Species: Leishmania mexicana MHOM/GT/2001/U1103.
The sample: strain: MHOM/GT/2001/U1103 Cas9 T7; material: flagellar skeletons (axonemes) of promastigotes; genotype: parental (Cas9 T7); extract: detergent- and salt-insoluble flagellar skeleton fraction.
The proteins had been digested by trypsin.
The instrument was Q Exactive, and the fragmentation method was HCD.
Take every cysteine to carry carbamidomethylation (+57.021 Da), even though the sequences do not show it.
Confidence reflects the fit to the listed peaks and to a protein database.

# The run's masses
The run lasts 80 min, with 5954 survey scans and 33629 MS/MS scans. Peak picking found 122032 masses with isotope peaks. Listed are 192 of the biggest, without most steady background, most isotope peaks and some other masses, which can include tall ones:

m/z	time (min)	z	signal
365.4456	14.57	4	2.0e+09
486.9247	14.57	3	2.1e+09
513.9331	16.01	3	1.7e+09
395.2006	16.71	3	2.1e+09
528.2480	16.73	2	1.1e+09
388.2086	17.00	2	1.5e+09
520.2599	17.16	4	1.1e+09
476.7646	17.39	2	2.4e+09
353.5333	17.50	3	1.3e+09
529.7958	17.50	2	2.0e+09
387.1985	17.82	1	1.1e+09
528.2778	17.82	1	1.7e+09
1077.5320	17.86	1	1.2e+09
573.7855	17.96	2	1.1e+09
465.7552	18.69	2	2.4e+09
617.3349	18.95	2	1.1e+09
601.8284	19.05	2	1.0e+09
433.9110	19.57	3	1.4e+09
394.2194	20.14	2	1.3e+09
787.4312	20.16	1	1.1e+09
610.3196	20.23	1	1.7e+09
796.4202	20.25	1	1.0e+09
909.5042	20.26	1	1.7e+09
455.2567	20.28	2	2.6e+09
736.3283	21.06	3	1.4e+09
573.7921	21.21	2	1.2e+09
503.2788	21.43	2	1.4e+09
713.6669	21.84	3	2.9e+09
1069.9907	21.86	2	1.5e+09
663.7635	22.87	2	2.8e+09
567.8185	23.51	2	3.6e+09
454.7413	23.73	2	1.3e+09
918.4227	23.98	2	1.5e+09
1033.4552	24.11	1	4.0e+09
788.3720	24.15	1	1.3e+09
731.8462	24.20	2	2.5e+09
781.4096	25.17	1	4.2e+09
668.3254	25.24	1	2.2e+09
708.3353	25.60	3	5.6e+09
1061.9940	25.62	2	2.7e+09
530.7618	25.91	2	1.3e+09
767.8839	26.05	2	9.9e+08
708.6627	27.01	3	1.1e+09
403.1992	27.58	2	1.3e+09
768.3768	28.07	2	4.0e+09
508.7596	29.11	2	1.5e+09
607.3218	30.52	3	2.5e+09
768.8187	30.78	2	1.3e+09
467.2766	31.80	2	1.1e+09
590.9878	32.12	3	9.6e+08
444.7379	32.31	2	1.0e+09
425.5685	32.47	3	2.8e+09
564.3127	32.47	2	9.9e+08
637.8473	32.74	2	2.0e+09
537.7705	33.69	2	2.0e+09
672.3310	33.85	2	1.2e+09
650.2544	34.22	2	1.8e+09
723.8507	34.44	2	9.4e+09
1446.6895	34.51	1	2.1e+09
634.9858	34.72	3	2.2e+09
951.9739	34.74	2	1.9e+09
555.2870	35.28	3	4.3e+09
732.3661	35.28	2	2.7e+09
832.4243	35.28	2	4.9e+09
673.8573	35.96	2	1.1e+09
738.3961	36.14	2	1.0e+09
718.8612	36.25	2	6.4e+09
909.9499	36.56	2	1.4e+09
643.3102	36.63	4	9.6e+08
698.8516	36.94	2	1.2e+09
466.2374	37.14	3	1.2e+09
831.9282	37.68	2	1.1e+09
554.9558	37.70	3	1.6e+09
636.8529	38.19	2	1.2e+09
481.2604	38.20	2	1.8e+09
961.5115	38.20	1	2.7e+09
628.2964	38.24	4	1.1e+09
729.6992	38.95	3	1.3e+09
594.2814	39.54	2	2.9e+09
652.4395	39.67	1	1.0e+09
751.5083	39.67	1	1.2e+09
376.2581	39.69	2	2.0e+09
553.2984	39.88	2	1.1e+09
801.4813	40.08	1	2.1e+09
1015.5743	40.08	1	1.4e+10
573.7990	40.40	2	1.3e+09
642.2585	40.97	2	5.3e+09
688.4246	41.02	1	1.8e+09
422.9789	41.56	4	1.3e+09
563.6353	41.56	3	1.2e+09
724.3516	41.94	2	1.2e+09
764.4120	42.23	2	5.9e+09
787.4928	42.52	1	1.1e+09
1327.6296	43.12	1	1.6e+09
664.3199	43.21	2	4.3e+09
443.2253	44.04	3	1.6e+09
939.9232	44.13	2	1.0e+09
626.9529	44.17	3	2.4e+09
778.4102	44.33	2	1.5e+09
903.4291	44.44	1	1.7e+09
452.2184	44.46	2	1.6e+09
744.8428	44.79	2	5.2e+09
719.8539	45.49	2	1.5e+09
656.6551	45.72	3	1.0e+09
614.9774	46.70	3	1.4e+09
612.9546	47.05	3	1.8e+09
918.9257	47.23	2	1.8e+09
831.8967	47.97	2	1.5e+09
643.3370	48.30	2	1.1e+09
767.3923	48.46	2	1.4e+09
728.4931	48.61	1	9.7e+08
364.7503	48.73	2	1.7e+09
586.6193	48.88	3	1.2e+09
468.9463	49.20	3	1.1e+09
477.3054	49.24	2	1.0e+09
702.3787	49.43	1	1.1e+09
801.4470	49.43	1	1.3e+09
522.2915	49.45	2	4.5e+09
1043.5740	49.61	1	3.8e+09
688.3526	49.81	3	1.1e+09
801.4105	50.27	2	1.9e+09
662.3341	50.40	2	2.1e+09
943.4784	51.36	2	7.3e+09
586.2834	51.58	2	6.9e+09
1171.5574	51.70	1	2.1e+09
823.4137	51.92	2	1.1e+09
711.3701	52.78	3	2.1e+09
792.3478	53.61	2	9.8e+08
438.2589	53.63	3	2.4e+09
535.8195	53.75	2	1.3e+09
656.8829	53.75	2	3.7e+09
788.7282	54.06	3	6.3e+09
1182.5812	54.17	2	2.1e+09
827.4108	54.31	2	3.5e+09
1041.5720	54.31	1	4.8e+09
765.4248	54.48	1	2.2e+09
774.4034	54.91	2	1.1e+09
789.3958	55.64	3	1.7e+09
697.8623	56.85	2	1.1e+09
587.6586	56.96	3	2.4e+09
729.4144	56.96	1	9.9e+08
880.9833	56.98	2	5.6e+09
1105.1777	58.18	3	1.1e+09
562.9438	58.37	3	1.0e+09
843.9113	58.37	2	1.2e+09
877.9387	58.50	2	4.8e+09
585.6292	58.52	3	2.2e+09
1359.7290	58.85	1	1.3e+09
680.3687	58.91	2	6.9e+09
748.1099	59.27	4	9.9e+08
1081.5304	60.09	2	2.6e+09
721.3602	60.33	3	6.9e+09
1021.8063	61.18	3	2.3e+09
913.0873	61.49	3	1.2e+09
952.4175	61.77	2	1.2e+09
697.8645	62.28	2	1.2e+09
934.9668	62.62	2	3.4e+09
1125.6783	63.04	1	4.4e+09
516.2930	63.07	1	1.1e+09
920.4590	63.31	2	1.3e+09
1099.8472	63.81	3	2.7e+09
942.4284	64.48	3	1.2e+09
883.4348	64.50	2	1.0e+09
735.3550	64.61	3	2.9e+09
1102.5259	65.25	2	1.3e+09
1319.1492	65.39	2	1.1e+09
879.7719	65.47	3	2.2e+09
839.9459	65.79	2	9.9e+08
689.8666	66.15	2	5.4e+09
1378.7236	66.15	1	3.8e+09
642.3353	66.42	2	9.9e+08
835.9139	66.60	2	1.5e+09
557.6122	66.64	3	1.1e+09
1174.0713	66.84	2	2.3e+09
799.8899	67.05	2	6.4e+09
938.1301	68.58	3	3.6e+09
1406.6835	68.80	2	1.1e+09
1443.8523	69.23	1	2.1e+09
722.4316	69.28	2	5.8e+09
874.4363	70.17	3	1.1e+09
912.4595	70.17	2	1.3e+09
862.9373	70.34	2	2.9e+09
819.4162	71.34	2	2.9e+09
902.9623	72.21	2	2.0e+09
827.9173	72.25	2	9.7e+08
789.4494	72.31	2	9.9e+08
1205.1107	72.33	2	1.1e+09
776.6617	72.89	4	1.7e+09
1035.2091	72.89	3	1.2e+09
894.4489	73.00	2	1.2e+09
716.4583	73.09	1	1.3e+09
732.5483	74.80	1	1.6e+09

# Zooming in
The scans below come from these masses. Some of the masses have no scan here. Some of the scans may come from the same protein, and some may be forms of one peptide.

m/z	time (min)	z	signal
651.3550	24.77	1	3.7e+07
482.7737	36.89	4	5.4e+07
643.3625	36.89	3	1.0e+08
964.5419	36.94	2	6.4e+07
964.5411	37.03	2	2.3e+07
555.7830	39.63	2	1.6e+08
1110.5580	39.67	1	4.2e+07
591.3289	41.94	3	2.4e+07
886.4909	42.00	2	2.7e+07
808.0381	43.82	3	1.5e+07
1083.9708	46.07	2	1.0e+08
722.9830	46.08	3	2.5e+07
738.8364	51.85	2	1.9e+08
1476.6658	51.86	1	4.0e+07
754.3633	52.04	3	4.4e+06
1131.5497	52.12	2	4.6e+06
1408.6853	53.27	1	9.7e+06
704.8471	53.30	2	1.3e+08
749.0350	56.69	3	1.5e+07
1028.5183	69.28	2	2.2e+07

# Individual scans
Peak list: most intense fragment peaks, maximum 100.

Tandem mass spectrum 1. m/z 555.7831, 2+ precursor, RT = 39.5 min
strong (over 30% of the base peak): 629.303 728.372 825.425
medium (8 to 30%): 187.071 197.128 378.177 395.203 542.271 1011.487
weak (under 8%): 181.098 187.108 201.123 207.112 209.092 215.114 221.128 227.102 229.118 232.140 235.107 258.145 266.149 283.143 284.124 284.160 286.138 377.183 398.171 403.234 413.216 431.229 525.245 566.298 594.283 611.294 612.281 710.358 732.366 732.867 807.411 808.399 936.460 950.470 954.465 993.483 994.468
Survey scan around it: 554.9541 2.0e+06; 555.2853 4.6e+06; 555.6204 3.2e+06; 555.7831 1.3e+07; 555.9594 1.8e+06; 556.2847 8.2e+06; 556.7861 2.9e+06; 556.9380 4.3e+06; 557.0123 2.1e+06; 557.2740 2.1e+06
Fragment annotation: 232.140 (y2), 395.203 (y3), 542.271 (y4), 629.303 (y5), 728.372 (y6), 825.425 (y7), 413.216 (y7^2), 954.465 (y8), 1011.487 (y9), 286.138 (b3), 215.114 (y2-NH3), 378.177 (y3-NH3), 525.245 (y4-NH3), 611.294 (y5-H2O), 612.281 (y5-NH3), 710.358 (y6-H2O), 807.411 (y7-H2O), 808.399 (y7-NH3), 993.483 (y9-H2O), 994.468 (y9-NH3), 258.145 (a3), 187.071 (int(GE)), 187.108 (int(VS)), 197.128 (int(PV)), 207.112 (int(SF-CO)), 209.092 (int(EP-H2O)), 227.102 (int(EP)), 235.107 (int(SF)), 266.149 (int(PVS-H2O)), 284.124 (int(GEP)), 284.160 (int(PVS)), 398.171 (int(SFY)), 431.229 (int(PVSF))
Proposed peptide: VGEPVSFYGR
Assignment confidence: very high
Other possibilities: -
Protein: DM10 domain-containing protein (LMXM_27_0870, E9AYY9)

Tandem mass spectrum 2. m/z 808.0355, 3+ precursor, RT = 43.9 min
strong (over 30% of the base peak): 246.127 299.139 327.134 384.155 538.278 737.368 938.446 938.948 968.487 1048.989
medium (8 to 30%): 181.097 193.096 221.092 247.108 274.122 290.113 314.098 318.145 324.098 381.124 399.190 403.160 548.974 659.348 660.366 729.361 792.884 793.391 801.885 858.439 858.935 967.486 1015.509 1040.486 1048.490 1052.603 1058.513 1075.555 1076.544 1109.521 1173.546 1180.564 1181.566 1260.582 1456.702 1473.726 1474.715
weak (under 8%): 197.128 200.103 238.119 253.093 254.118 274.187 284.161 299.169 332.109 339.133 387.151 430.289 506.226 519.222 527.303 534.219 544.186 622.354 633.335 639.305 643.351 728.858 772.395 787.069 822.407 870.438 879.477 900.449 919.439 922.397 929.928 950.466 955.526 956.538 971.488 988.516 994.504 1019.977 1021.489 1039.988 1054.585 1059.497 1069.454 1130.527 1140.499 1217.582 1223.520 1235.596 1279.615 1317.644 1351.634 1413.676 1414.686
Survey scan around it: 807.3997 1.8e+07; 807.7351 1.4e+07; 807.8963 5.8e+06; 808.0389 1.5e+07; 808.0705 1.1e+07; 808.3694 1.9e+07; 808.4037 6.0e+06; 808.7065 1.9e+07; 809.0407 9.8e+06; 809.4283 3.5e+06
Fragment annotation: 274.187 (y2), 430.289 (y3), 988.516 (y8), 1075.555 (y9), 538.278 (y9^2), 639.305 (y11^2), 1473.726 (y13), 737.368 (y13^2), 801.885 (y14^2), 858.439 (y15^2), 938.446 (y16^2), 1019.977 (y17^2), 1048.490 (y18^2), 327.134 (b2), 384.155 (b3), 643.351 (y5-NH3), 772.395 (y6-NH3), 900.449 (y7-NH3), 971.488 (y8-NH3), 1058.513 (y9-NH3), 1173.546 (y10-NH3), 1260.582 (y11-NH3), 1456.702 (y13-NH3), 728.858 (y13-NH3^2), 792.884 (y14-H2O^2), 929.928 (y16-NH3^2), 299.139 (a2), 193.096 (int(YG-CO)), 197.128 (int(PV)), 200.103 (int(AQ)), 221.092 (int(YG)), 246.127 (int(CI-CO)), 274.122 (int(CI)), 284.161 (int(PVS)), 324.098 (int(YC)), 381.124 (int(GYC)), 399.190 (int(PVSD)), 544.186 (int(YGYC)), 729.361 (y13-NH3^2 isotope), 793.391 (y14-H2O^2 isotope), 858.935 (y15^2 isotope), 938.948 (y16^2 isotope), 1048.989 (y18^2 isotope)
Proposed peptide: YYGYCIEPVSDSAQETERVR
Assignment confidence: very high
Other possibilities: -
Protein: DM10 domain-containing protein (LMXM_27_0870, E9AYY9)

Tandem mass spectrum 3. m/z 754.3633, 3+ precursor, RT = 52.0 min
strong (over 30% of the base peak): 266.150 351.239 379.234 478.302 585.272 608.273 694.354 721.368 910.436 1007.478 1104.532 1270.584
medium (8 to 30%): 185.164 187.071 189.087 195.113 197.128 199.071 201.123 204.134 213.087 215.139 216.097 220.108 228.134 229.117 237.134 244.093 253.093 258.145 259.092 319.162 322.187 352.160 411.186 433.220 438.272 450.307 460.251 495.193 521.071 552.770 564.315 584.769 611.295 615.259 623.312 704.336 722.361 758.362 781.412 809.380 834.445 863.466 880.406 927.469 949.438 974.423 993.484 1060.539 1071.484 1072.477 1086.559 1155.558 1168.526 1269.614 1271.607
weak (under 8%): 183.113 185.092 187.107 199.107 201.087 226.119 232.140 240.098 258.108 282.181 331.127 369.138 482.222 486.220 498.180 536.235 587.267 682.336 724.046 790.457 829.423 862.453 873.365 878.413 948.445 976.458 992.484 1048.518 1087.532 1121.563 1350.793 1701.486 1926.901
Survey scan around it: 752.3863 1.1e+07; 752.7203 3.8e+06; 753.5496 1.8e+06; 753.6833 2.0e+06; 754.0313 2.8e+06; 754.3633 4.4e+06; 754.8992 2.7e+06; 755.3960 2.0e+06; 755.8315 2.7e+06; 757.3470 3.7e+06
Fragment annotation: 758.362 (y6), 873.365 (y7), 974.423 (y8), 1071.484 (y9), 536.235 (y9^2), 1168.526 (y10), 584.769 (y10^2), 201.087 (b2), 258.108 (b3), 615.259 (b6), 809.380 (b8), 880.406 (b9), 993.484 (b10), 460.251 (y4-CH4SO), 623.312 (y5-CH4SO), 694.354 (y6-CH4SO), 1007.478 (y9-CH4SO), 1104.532 (y10-CH4SO), 552.770 (y10-CH4SO^2), 682.336 (y12-NH3^2), 240.098 (b3-H2O), 369.138 (b4-H2O), 498.180 (b5-H2O), 587.267 (a6), 585.272 (y10^2 isotope)
Proposed peptide: EAGEEVPPAIVPPTDAYTTM(ox)R at M+1
Assignment confidence: very high
Other possibilities: -
Protein: DM10 domain-containing protein (LMXM_27_0870, E9AYY9)

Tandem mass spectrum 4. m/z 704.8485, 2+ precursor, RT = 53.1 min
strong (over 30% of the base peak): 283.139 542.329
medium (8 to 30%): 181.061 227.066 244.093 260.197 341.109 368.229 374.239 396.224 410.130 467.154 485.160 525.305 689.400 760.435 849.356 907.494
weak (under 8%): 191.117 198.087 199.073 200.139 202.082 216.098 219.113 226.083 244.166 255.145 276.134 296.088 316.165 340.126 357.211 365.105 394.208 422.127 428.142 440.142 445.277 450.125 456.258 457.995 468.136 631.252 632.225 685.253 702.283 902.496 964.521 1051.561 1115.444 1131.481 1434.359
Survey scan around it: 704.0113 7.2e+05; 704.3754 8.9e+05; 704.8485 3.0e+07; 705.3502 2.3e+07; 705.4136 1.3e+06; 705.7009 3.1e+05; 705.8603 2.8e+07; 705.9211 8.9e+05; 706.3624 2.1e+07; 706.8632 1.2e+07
Fragment annotation: 260.197 (y2), 374.239 (y3), 445.277 (y4), 542.329 (y5), 689.400 (y6), 760.435 (y7), 964.521 (y9), 1051.561 (y10), 244.093 (b2), 357.211 (y3-NH3), 525.305 (y5-NH3), 226.083 (b2-H2O), 227.066 (b2-NH3), 340.126 (b3-H2O), 341.109 (b3-NH3), 428.142 (b4-NH3), 485.160 (b5-NH3), 631.252 (b6-H2O), 632.225 (b6-NH3), 702.283 (b7-H2O), 849.356 (b8-H2O), 1131.481 (b11-H2O), 216.098 (a2), 191.117 (int(FA-CO)), 202.082 (int(NS)), 219.113 (int(FA)), 276.134 (int(GFA)), 283.139 (int(PAN)), 316.165 (int(AFP)), 396.224 (int(PANL))
Proposed peptide: QDNSGFAFPANLK
Assignment confidence: very high
Other possibilities: -
Protein: DM10 domain-containing protein (LMXM_27_0870, E9AYY9)

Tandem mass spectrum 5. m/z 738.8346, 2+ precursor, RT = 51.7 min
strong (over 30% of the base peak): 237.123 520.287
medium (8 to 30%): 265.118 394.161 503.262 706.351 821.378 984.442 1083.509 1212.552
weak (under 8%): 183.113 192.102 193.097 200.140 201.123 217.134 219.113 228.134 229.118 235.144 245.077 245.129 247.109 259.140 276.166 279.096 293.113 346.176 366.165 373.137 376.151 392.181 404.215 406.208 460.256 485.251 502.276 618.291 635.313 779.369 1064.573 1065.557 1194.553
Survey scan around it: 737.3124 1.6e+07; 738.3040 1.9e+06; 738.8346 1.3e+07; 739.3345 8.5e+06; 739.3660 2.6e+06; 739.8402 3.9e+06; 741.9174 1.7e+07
Fragment annotation: 276.166 (y2), 520.287 (y4), 635.313 (y5), 706.351 (y6), 821.378 (y7), 984.442 (y8), 1083.509 (y9), 1212.552 (y10), 265.118 (b2), 394.161 (b3), 259.140 (y2-NH3), 406.208 (y3-NH3), 502.276 (y4-H2O), 503.262 (y4-NH3), 618.291 (y5-NH3), 247.109 (b2-H2O), 376.151 (b3-H2O), 237.123 (a2), 366.165 (a3), 201.123 (int(EV-CO)), 217.134 (int(PF-CO)), 229.118 (int(EV)), 245.129 (int(PF)), 279.096 (int(YD)), 293.113 (int(YE)), 346.176 (int(PFT)), 392.181 (int(YEV))
Proposed peptide: TYEVYDADPFTR
Assignment confidence: very high
Other possibilities: -
Protein: DM10 domain-containing protein (LMXM_27_0870, E9AYY9)

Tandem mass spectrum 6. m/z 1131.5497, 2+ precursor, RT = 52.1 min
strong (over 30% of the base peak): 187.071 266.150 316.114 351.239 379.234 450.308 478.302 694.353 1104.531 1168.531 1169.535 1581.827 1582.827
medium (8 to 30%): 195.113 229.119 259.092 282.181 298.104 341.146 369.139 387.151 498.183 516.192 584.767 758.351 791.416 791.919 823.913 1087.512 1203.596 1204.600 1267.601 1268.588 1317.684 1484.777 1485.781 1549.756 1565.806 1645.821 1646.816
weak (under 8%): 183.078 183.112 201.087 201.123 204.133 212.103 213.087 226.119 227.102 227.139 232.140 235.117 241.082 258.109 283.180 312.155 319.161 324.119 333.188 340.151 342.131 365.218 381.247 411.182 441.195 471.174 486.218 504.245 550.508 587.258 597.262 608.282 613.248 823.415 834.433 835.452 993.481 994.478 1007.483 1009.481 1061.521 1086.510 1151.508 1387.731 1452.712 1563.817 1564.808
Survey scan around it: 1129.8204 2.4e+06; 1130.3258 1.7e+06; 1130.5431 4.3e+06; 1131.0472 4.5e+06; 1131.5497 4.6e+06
Fragment annotation: 758.351 (y6), 1168.531 (y10), 584.767 (y10^2), 1267.601 (y11), 1645.821 (y15), 823.415 (y15^2), 201.087 (b2), 258.109 (b3), 387.151 (b4), 516.192 (b5), 993.481 (b10), 694.353 (y6-CH4SO), 1007.483 (y9-CH4SO), 1104.531 (y10-CH4SO), 1151.508 (y10-NH3), 1203.596 (y11-CH4SO), 1484.777 (y14-CH4SO), 1581.827 (y15-CH4SO), 791.416 (y15-CH4SO^2), 183.078 (b2-H2O), 369.139 (b4-H2O), 498.183 (b5-H2O), 791.919 (y15-CH4SO^2 isotope), 823.913 (y15^2 isotope), 994.478 (b10 isotope), 1169.535 (y10 isotope), 1204.600 (y11-CH4SO isotope), 1485.781 (y14-CH4SO isotope), 1582.827 (y15-CH4SO isotope), 1646.816 (y15 isotope)
Proposed peptide: EAGEEVPPAIVPPTDAYTTM(ox)R at M+2
Assignment confidence: high
Other possibilities: -
Protein: DM10 domain-containing protein (LMXM_27_0870, E9AYY9)

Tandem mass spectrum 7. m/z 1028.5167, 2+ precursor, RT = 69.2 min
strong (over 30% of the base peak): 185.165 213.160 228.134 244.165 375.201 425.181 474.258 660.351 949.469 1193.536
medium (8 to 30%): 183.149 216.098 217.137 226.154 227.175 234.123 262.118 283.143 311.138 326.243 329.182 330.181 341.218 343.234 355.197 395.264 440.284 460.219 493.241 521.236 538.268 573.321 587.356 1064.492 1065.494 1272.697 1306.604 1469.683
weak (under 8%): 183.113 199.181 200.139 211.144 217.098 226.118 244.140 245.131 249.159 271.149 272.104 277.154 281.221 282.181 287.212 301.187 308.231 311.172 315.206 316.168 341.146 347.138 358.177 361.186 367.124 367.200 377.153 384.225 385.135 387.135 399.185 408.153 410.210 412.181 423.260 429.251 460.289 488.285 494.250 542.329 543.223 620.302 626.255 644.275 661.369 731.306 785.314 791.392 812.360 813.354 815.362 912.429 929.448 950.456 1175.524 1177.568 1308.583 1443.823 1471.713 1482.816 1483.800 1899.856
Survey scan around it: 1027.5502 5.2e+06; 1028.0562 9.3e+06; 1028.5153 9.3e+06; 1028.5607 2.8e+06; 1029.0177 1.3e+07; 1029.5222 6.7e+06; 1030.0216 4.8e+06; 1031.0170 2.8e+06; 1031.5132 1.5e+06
Fragment annotation: 244.165 (y2), 474.258 (y4), 573.321 (y5), 660.351 (y6), 791.392 (y7), 949.469 (y9), 1064.492 (y10), 1193.536 (y11), 1306.604 (y12), 1469.683 (y13), 213.160 (b2), 326.243 (b3), 440.284 (b4), 587.356 (b5), 226.154 (y2-H2O), 355.197 (y3-H2O), 1175.524 (y11-H2O), 308.231 (b3-H2O), 423.260 (b4-NH3), 185.165 (a2), 199.181 (int(IL-CO)), 200.139 (int(LN-CO)), 227.175 (int(IL)), 228.134 (int(LN)), 234.123 (int(NF-CO)), 249.159 (int(YL-CO)), 262.118 (int(NF)), 277.154 (int(YL)), 283.143 (int(FY-CO)), 311.138 (int(FY)), 341.218 (int(ILN)), 375.201 (int(LNF)), 425.181 (int(NFY)), 488.285 (int(ILNF)), 538.268 (int(LNFY)), 1065.494 (y10 isotope)
Proposed peptide: VILNFYLEDGTMSVTEPK
Assignment confidence: very high
Other possibilities: -
Protein: DM10 domain-containing protein (LMXM_27_0870, E9AYY9)

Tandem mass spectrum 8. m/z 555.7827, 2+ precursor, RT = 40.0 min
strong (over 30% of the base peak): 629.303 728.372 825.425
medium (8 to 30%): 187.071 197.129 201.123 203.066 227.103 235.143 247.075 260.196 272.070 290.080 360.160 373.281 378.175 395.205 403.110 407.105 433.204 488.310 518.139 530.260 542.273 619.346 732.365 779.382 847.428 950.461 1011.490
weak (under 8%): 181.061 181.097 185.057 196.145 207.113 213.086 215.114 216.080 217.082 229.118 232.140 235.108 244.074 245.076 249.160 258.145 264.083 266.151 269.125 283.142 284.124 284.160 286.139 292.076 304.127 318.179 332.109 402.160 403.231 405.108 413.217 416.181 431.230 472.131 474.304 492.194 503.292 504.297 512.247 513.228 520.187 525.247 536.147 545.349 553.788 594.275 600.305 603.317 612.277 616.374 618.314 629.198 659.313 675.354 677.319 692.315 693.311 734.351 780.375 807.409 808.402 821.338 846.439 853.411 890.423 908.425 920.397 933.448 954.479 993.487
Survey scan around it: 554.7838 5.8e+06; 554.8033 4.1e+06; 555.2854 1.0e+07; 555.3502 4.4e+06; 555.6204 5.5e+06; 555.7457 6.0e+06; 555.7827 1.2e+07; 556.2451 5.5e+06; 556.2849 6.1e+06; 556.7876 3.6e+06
Same precursor as scan 1. Recurring here: that scan's y2, y3, y4, y5, y6, y7, y7^2 and y9.
Fragment annotation: 232.140 (y2), 395.205 (y3), 542.273 (y4), 629.303 (y5), 728.372 (y6), 825.425 (y7), 413.217 (y7^2), 1011.490 (y9), 286.139 (b3), 215.114 (y2-NH3), 378.175 (y3-NH3), 525.247 (y4-NH3), 612.277 (y5-NH3), 807.409 (y7-H2O), 808.402 (y7-NH3), 993.487 (y9-H2O), 258.145 (a3), 266.151 (int(PVS-H2O)), 284.124 (int(GEP)), 284.160 (int(PVS)), 431.230 (int(PVSF))
Proposed peptide: VGEPVSFYGR
Assignment confidence: very high
Other possibilities: -
Protein: DM10 domain-containing protein (LMXM_27_0870, E9AYY9)
Likely also present: SDECMDILK, 2+, precursor 555.74. Ions: 203.066 (b2), 260.196 (y2), 332.109 (b3), 373.281 (y3), 488.310 (y4), 619.346 (y5), 779.382 (y6), 908.425 (y7)

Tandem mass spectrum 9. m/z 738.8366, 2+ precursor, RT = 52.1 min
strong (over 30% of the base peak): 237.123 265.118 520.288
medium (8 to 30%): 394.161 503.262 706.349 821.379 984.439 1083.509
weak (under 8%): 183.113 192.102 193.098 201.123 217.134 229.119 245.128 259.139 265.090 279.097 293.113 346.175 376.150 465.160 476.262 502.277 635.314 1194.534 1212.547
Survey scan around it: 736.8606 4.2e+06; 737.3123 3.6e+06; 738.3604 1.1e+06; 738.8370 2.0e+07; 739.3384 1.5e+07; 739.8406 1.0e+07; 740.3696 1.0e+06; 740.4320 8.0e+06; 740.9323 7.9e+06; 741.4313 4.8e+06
The same precursor as scan 5 and at about the same time. Recurring here: scan 5's b3, y4, y5, y6, y7, y8, y9 and y10.
Fragment annotation: 520.288 (y4), 635.314 (y5), 706.349 (y6), 821.379 (y7), 984.439 (y8), 1083.509 (y9), 1212.547 (y10), 265.118 (b2), 394.161 (b3), 259.139 (y2-NH3), 502.277 (y4-H2O), 503.262 (y4-NH3), 1194.534 (y10-H2O), 376.150 (b3-H2O), 237.123 (a2), 201.123 (int(EV-CO)), 217.134 (int(PF-CO)), 229.119 (int(EV)), 245.128 (int(PF)), 279.097 (int(YD)), 293.113 (int(YE)), 346.175 (int(PFT)), 465.160 (int(YDAD))
Proposed peptide: TYEVYDADPFTR
Assignment confidence: very high
Other possibilities: -
Protein: DM10 domain-containing protein (LMXM_27_0870, E9AYY9)

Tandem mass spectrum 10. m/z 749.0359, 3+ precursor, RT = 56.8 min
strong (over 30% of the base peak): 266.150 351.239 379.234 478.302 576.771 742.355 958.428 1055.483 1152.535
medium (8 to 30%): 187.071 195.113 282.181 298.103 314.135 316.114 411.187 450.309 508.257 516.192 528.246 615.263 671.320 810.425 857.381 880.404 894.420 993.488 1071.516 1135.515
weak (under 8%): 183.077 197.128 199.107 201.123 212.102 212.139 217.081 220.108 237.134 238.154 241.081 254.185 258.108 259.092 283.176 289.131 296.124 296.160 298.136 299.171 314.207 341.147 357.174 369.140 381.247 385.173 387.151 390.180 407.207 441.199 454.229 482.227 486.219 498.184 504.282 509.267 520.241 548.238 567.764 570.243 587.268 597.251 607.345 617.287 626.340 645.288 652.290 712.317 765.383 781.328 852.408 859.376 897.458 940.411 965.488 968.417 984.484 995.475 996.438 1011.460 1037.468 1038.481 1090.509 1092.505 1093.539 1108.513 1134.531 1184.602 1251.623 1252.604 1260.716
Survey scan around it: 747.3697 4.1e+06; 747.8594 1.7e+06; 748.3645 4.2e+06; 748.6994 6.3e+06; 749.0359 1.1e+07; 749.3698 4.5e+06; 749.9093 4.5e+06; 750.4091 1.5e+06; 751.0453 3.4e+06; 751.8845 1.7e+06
Fragment annotation: 407.207 (y3), 508.257 (y4), 671.320 (y5), 742.355 (y6), 857.381 (y7), 958.428 (y8), 1055.483 (y9), 528.246 (y9^2), 1152.535 (y10), 576.771 (y10^2), 258.108 (b3), 387.151 (b4), 516.192 (b5), 615.263 (b6), 712.317 (b7), 880.404 (b9), 993.488 (b10), 289.131 (y2-NH3), 390.180 (y3-NH3), 940.411 (y8-H2O), 1037.468 (y9-H2O), 1134.531 (y10-H2O), 1135.515 (y10-NH3), 567.764 (y10-H2O^2), 183.077 (b2-H2O), 369.140 (b4-H2O), 498.184 (b5-H2O), 597.251 (b6-H2O), 587.268 (a6), 852.408 (a9), 965.488 (a10), 187.071 (int(GE)), 195.113 (int(PP)), 197.128 (int(VP)), 199.107 (int(PT)), 217.081 (int(TD)), 241.081 (int(EE-H2O)), 259.092 (int(EE)), 266.150 (int(PPA)), 282.181 (int(PAI)), 296.124 (int(PTD-H2O)), 296.160 (int(PPT)), 298.103 (int(GEE-H2O)), 314.135 (int(PTD)), 316.114 (int(GEE)), 379.234 (int(PPAI)), 381.247 (int(PAIV)), 385.173 (int(PTDA)), 411.187 (int(PPTD)), 478.302 (int(PPAIV)), 482.227 (int(PPTDA)), 548.238 (int(PTDAY)), 645.288 (int(PPTDAY))
Proposed peptide: EAGEEVPPAIVPPTDAYTTMR at M+1
Assignment confidence: very high
Other possibilities: -
Protein: DM10 domain-containing protein (LMXM_27_0870, E9AYY9)

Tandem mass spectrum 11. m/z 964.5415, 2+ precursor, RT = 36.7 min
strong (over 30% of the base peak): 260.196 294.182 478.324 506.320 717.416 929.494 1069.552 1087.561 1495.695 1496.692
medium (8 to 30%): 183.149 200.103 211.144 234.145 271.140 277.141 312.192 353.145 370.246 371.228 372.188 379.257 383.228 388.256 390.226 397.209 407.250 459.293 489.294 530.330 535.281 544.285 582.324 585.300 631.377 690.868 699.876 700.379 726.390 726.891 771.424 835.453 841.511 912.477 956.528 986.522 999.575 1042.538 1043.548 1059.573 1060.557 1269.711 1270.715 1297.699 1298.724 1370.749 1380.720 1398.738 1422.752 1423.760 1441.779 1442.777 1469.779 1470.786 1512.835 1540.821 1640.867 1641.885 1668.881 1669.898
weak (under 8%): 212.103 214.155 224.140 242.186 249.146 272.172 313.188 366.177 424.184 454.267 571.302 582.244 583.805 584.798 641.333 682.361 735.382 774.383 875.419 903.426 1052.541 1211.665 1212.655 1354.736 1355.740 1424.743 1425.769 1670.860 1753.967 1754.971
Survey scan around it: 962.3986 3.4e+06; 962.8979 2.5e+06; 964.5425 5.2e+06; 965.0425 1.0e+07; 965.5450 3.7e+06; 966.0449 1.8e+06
Fragment annotation: 260.196 (y2), 388.256 (y3), 459.293 (y4), 530.330 (y5), 631.377 (y6), 841.511 (y8), 999.575 (y10), 1211.665 (y12), 1422.752 (y14), 407.250 (b3), 506.320 (b4), 717.416 (b6), 929.494 (b8), 986.522 (b9), 1087.561 (b10), 544.285 (b10^2), 1297.699 (b12), 1398.738 (b13), 699.876 (b13^2), 1469.779 (b14), 1540.821 (b15), 1668.881 (b16), 242.186 (y2-H2O), 370.246 (y3-H2O), 371.228 (y3-NH3), 1753.967 (y17-H2O), 277.141 (b2-NH3), 390.226 (b3-NH3), 489.294 (b4-NH3), 912.477 (b8-NH3), 1069.552 (b10-H2O), 535.281 (b10-H2O^2), 583.805 (b11-H2O^2), 1380.720 (b13-H2O), 690.868 (b13-H2O^2), 726.390 (b14-H2O^2), 726.891 (b14-NH3^2), 379.257 (a3), 478.324 (a4), 1059.573 (a10), 1269.711 (a12), 1370.749 (a13), 1441.779 (a14), 1512.835 (a15), 183.149 (int(PI-CO)), 200.103 (int(AQ)), 211.144 (int(PI)), 212.103 (int(PN)), 271.140 (int(AAQ)), 294.182 (int(TPI-H2O)), 312.192 (int(TPI)), 313.188 (int(AQL)), 372.188 (int(TAAQ)), 383.228 (int(PITA)), 424.184 (int(PNPD)), 454.267 (int(PITAA)), 582.324 (int(PITAAQ)), 700.379 (b13^2 isotope), 1270.715 (a12 isotope), 1423.760 (y14 isotope), 1442.777 (a14 isotope), 1470.786 (b14 isotope), 1669.898 (b16 isotope), 1754.971 (y17-H2O isotope)
Proposed peptide: RHIVPNPDGTPITAAQLK
Assignment confidence: very high
Other possibilities: -
Protein: DM10 domain-containing protein (LMXM_27_0870, E9AYY9)

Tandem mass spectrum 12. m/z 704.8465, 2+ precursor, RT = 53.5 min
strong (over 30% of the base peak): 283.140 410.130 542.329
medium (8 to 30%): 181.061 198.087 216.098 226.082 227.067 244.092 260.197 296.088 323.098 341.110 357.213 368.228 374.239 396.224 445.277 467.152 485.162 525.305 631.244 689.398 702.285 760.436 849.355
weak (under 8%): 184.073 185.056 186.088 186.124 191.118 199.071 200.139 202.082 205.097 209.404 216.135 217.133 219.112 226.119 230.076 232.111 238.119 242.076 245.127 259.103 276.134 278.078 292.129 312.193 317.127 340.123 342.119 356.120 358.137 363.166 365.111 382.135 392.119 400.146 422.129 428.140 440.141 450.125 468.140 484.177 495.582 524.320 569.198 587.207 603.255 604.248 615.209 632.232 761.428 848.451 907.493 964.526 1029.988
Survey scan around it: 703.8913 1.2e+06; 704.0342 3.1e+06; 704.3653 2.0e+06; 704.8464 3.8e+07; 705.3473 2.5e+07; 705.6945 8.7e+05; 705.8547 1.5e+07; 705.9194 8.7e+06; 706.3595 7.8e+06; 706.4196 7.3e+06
The same precursor as scan 4 and at about the same time. Shared peaks include that scan's b2, y2, y3, y4, y5, y6, y7 and y9.
Fragment annotation: 260.197 (y2), 374.239 (y3), 445.277 (y4), 542.329 (y5), 689.398 (y6), 760.436 (y7), 964.526 (y9), 244.092 (b2), 358.137 (b3), 357.213 (y3-NH3), 525.305 (y5-NH3), 226.082 (b2-H2O), 227.067 (b2-NH3), 340.123 (b3-H2O), 341.110 (b3-NH3), 428.140 (b4-NH3), 484.177 (b5-H2O), 485.162 (b5-NH3), 631.244 (b6-H2O), 632.232 (b6-NH3), 702.285 (b7-H2O), 849.355 (b8-H2O), 216.098 (a2), 184.073 (int(NS-H2O)), 186.088 (int(AN)), 191.118 (int(FA-CO)), 202.082 (int(NS)), 205.097 (int(GF)), 217.133 (int(FP-CO)), 219.112 (int(FA)), 230.076 (int(DN)), 245.127 (int(FP)), 259.103 (int(NSG)), 276.134 (int(GFA)), 283.140 (int(PAN)), 292.129 (int(SGF)), 363.166 (int(SGFA)), 396.224 (int(PANL))
Proposed peptide: QDNSGFAFPANLK
Assignment confidence: very high
Other possibilities: -
Protein: DM10 domain-containing protein (LMXM_27_0870, E9AYY9)

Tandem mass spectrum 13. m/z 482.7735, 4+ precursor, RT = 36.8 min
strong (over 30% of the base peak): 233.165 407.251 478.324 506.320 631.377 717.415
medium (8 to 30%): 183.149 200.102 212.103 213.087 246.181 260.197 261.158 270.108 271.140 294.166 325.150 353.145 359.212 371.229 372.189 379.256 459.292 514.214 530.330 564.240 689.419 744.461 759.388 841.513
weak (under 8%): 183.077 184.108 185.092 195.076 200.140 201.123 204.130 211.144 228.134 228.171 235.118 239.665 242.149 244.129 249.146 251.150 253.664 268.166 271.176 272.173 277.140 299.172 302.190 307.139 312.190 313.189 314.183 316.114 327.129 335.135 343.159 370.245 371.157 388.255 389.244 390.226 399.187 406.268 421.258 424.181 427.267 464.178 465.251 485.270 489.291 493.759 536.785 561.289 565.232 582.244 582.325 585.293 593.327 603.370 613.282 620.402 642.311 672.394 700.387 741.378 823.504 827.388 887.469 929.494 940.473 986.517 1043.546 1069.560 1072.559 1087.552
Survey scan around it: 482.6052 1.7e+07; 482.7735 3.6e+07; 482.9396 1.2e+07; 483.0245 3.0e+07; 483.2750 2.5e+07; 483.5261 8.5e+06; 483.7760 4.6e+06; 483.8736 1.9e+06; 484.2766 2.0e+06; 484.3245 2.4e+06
Same neutral mass as scan 11, at another charge and at about the same time. Shared peaks include that scan's b8, b9, y2, y3, y4, y5, y6 and y8.
Fragment annotation: 260.197 (y2), 388.255 (y3), 459.292 (y4), 530.330 (y5), 631.377 (y6), 744.461 (y7), 841.513 (y8), 421.258 (y8^2), 294.166 (b2), 407.251 (b3), 204.130 (b3^2), 506.320 (b4), 253.664 (b4^2), 603.370 (b5), 302.190 (b5^2), 717.415 (b6), 359.212 (b6^2), 929.494 (b8), 465.251 (b8^2), 986.517 (b9), 493.759 (b9^2), 370.245 (y3-H2O), 371.229 (y3-NH3), 823.504 (y8-H2O), 277.140 (b2-NH3), 389.244 (b3-H2O), 390.226 (b3-NH3), 489.291 (b4-NH3), 700.387 (b6-NH3), 1069.560 (b10-H2O), 379.256 (a3), 478.324 (a4), 689.419 (a6), 183.149 (int(PI-CO)), 184.108 (int(PN-CO)), 185.092 (int(PD-CO)), 200.102 (int(AQ)), 211.144 (int(PI)), 212.103 (int(PN)), 213.087 (int(PD)), 242.149 (int(QL)), 244.129 (int(TAA)), 251.150 (int(HI)), 270.108 (int(PDG)), 271.140 (int(AAQ)), 312.190 (int(TPI)), 313.189 (int(AQL)), 327.129 (int(NPD)), 371.157 (int(PDGT)), 372.189 (int(TAAQ)), 424.181 (int(PNPD)), 582.325 (int(PITAAQ))
Proposed peptide: RHIVPNPDGTPITAAQLK
Assignment confidence: very high
Other possibilities: -
Protein: DM10 domain-containing protein (LMXM_27_0870, E9AYY9)

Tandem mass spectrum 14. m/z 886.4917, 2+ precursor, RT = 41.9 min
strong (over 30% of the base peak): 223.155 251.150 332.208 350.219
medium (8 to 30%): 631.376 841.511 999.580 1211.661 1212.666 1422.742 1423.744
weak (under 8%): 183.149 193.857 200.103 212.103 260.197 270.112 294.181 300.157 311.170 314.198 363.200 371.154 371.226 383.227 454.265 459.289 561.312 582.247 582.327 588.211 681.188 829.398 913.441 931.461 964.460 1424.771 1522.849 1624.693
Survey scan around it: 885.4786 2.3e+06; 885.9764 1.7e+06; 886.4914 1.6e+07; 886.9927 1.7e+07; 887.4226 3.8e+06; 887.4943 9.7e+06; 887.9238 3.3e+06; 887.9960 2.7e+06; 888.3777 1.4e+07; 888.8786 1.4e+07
Compared with scan 13, this peptide measures about 156.10 Da lighter. Recurring here: scan 13's y2, y4, y6 and y8. Moved by the same mass: that scan's b3 to 251.150 (b2 here), b4 to 350.219 (b3 here), b6 to 561.312 (b5 here).
Fragment annotation: 260.197 (y2), 459.289 (y4), 631.376 (y6), 841.511 (y8), 999.580 (y10), 1211.661 (y12), 1422.742 (y14), 251.150 (b2), 350.219 (b3), 561.312 (b5), 931.461 (b9), 371.226 (y3-NH3), 332.208 (b3-H2O), 223.155 (a2), 200.103 (int(AQ)), 212.103 (int(PN)), 311.170 (int(VPN)), 371.154 (int(PDGT)), 383.227 (int(PITA)), 454.265 (int(PITAA)), 582.247 (int(PNPDGT)), 582.327 (int(PITAAQ)), 1212.666 (y12 isotope), 1423.744 (y14 isotope)
Proposed peptide: HIVPNPDGTPITAAQLK
Assignment confidence: very high
Other possibilities: -
Protein: DM10 domain-containing protein (LMXM_27_0870, E9AYY9)

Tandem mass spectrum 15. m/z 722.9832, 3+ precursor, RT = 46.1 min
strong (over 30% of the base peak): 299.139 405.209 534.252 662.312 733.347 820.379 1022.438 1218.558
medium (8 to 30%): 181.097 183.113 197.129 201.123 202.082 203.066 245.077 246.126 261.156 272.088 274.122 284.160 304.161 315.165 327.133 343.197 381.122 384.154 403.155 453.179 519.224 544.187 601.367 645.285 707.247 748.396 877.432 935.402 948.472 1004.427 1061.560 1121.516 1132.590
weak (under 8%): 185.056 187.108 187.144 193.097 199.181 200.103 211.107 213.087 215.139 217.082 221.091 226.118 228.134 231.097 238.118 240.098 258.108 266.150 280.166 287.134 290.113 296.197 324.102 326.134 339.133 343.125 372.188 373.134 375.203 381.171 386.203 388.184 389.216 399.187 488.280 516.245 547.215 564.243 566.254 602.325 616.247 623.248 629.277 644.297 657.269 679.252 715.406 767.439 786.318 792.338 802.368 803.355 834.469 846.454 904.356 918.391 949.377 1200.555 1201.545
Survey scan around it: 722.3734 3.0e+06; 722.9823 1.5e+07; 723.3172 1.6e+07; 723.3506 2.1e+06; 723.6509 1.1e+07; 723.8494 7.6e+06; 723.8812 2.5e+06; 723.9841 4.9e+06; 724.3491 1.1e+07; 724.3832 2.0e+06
Relative to scan 2, the neutral mass is about 255.16 Da lighter. Recurring here: that scan's b2 and b3. Moved by the same mass: scan 2's y8 to 733.347 (y6 here), y9 to 820.379 (y7 here), y13 to 1218.558 (y11 here).
Fragment annotation: 304.161 (y2), 405.209 (y3), 534.252 (y4), 662.312 (y5), 733.347 (y6), 820.379 (y7), 935.402 (y8), 1022.438 (y9), 1121.516 (y10), 1218.558 (y11), 327.133 (b2), 384.154 (b3), 547.215 (b4), 707.247 (b5), 949.377 (b7), 287.134 (y2-NH3), 388.184 (y3-NH3), 516.245 (y4-H2O), 644.297 (y5-H2O), 645.285 (y5-NH3), 802.368 (y7-H2O), 803.355 (y7-NH3), 1004.427 (y9-H2O), 1200.555 (y11-H2O), 299.139 (a2), 519.224 (a4), 679.252 (a5), 185.056 (int(SD-H2O)), 187.108 (int(VS)), 193.097 (int(YG-CO)), 197.129 (int(PV)), 200.103 (int(AQ)), 203.066 (int(SD)), 213.087 (int(ET-H2O)), 221.091 (int(YG)), 231.097 (int(ET)), 240.098 (int(QE-H2O)), 246.126 (int(CI-CO)), 258.108 (int(QE)), 266.150 (int(PVS-H2O)), 274.122 (int(CI)), 284.160 (int(PVS)), 324.102 (int(YC)), 381.122 (int(GYC)), 399.187 (int(PVSD)), 544.187 (int(YGYC))
Proposed peptide: YYGYCIEPVSDSAQETER
Assignment confidence: very high
Other possibilities: -
Protein: DM10 domain-containing protein (LMXM_27_0870, E9AYY9)
Likely also present: EVDEQMLNVQNK, 2+, precursor 723.85. Ions: 261.156 (y2), 389.216 (y3), 488.280 (y4), 602.325 (y5), 715.406 (y6), 846.454 (y7)

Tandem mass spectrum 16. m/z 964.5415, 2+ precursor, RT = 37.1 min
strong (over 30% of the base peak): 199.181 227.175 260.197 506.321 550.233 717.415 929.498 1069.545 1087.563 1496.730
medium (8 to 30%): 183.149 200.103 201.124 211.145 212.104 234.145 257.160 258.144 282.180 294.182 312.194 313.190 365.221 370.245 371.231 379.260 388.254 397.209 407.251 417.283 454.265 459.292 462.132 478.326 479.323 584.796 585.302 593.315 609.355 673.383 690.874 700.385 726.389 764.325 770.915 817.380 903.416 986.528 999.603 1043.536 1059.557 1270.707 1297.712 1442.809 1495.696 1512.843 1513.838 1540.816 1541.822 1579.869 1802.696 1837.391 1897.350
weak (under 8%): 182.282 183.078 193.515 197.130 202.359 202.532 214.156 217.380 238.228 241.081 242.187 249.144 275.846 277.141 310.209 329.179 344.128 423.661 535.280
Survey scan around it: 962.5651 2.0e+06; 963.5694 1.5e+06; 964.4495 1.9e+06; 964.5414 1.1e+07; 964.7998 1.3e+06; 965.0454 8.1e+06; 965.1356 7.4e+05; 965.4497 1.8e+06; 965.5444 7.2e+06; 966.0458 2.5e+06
The same precursor as scan 11 and at about the same time. The peaks in common include scan 11's b8, b9, b10, b12, b15, y2, y3 and y4.
Fragment annotation: 260.197 (y2), 388.254 (y3), 459.292 (y4), 407.251 (b3), 506.321 (b4), 717.415 (b6), 929.498 (b8), 986.528 (b9), 1087.563 (b10), 1297.712 (b12), 1540.816 (b15), 770.915 (b15^2), 242.187 (y2-H2O), 370.245 (y3-H2O), 371.231 (y3-NH3), 277.141 (b2-NH3), 700.385 (b6-NH3), 1069.545 (b10-H2O), 535.280 (b10-H2O^2), 690.874 (b13-H2O^2), 726.389 (b14-H2O^2), 379.260 (a3), 478.326 (a4), 183.149 (int(PI-CO)), 197.130 (int(VP)), 200.103 (int(AQ)), 211.145 (int(PI)), 212.104 (int(PN)), 294.182 (int(TPI-H2O)), 312.194 (int(TPI)), 313.190 (int(AQL)), 454.265 (int(PITAA))
Proposed peptide: RHIVPNPDGTPITAAQLK
Assignment confidence: very high
Other possibilities: -
Protein: DM10 domain-containing protein (LMXM_27_0870, E9AYY9)

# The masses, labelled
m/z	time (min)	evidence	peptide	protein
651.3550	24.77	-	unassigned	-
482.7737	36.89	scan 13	RHIVPNPDGTPITAAQLK	DM10 domain-containing protein (E9AYY9)
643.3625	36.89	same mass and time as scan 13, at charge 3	RHIVPNPDGTPITAAQLK	DM10 domain-containing protein (E9AYY9)
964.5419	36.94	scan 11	RHIVPNPDGTPITAAQLK	DM10 domain-containing protein (E9AYY9)
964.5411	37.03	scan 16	RHIVPNPDGTPITAAQLK	DM10 domain-containing protein (E9AYY9)
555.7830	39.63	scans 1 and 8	VGEPVSFYGR	DM10 domain-containing protein (E9AYY9)
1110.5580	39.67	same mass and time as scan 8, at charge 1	VGEPVSFYGR	DM10 domain-containing protein (E9AYY9)
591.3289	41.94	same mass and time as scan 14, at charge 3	HIVPNPDGTPITAAQLK	DM10 domain-containing protein (E9AYY9)
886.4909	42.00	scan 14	HIVPNPDGTPITAAQLK	DM10 domain-containing protein (E9AYY9)
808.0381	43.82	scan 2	YYGYCIEPVSDSAQETERVR	DM10 domain-containing protein (E9AYY9)
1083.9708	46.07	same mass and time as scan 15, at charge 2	YYGYCIEPVSDSAQETER	DM10 domain-containing protein (E9AYY9)
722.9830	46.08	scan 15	YYGYCIEPVSDSAQETER	DM10 domain-containing protein (E9AYY9)
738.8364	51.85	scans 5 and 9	TYEVYDADPFTR	DM10 domain-containing protein (E9AYY9)
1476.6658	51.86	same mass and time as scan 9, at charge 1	TYEVYDADPFTR	DM10 domain-containing protein (E9AYY9)
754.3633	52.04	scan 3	EAGEEVPPAIVPPTDAYTTM(ox)R at M+1	DM10 domain-containing protein (E9AYY9)
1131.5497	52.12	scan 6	EAGEEVPPAIVPPTDAYTTM(ox)R at M+2	DM10 domain-containing protein (E9AYY9)
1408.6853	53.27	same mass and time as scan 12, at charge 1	QDNSGFAFPANLK	DM10 domain-containing protein (E9AYY9)
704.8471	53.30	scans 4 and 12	QDNSGFAFPANLK	DM10 domain-containing protein (E9AYY9)
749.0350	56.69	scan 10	EAGEEVPPAIVPPTDAYTTMR at M+1	DM10 domain-containing protein (E9AYY9)
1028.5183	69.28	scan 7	VILNFYLEDGTMSVTEPK	DM10 domain-containing protein (E9AYY9)

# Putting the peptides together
- Scans 1, 2, 3, 4, 5, 6, 7, 8, 9, 10, 11, 12, 13, 14, 15 and 16: 9 peptides of DM10 domain-containing protein (LMXM_27_0870, E9AYY9). These scans cover residues 97-116, 118-188 and 193-213 of its 756 residues.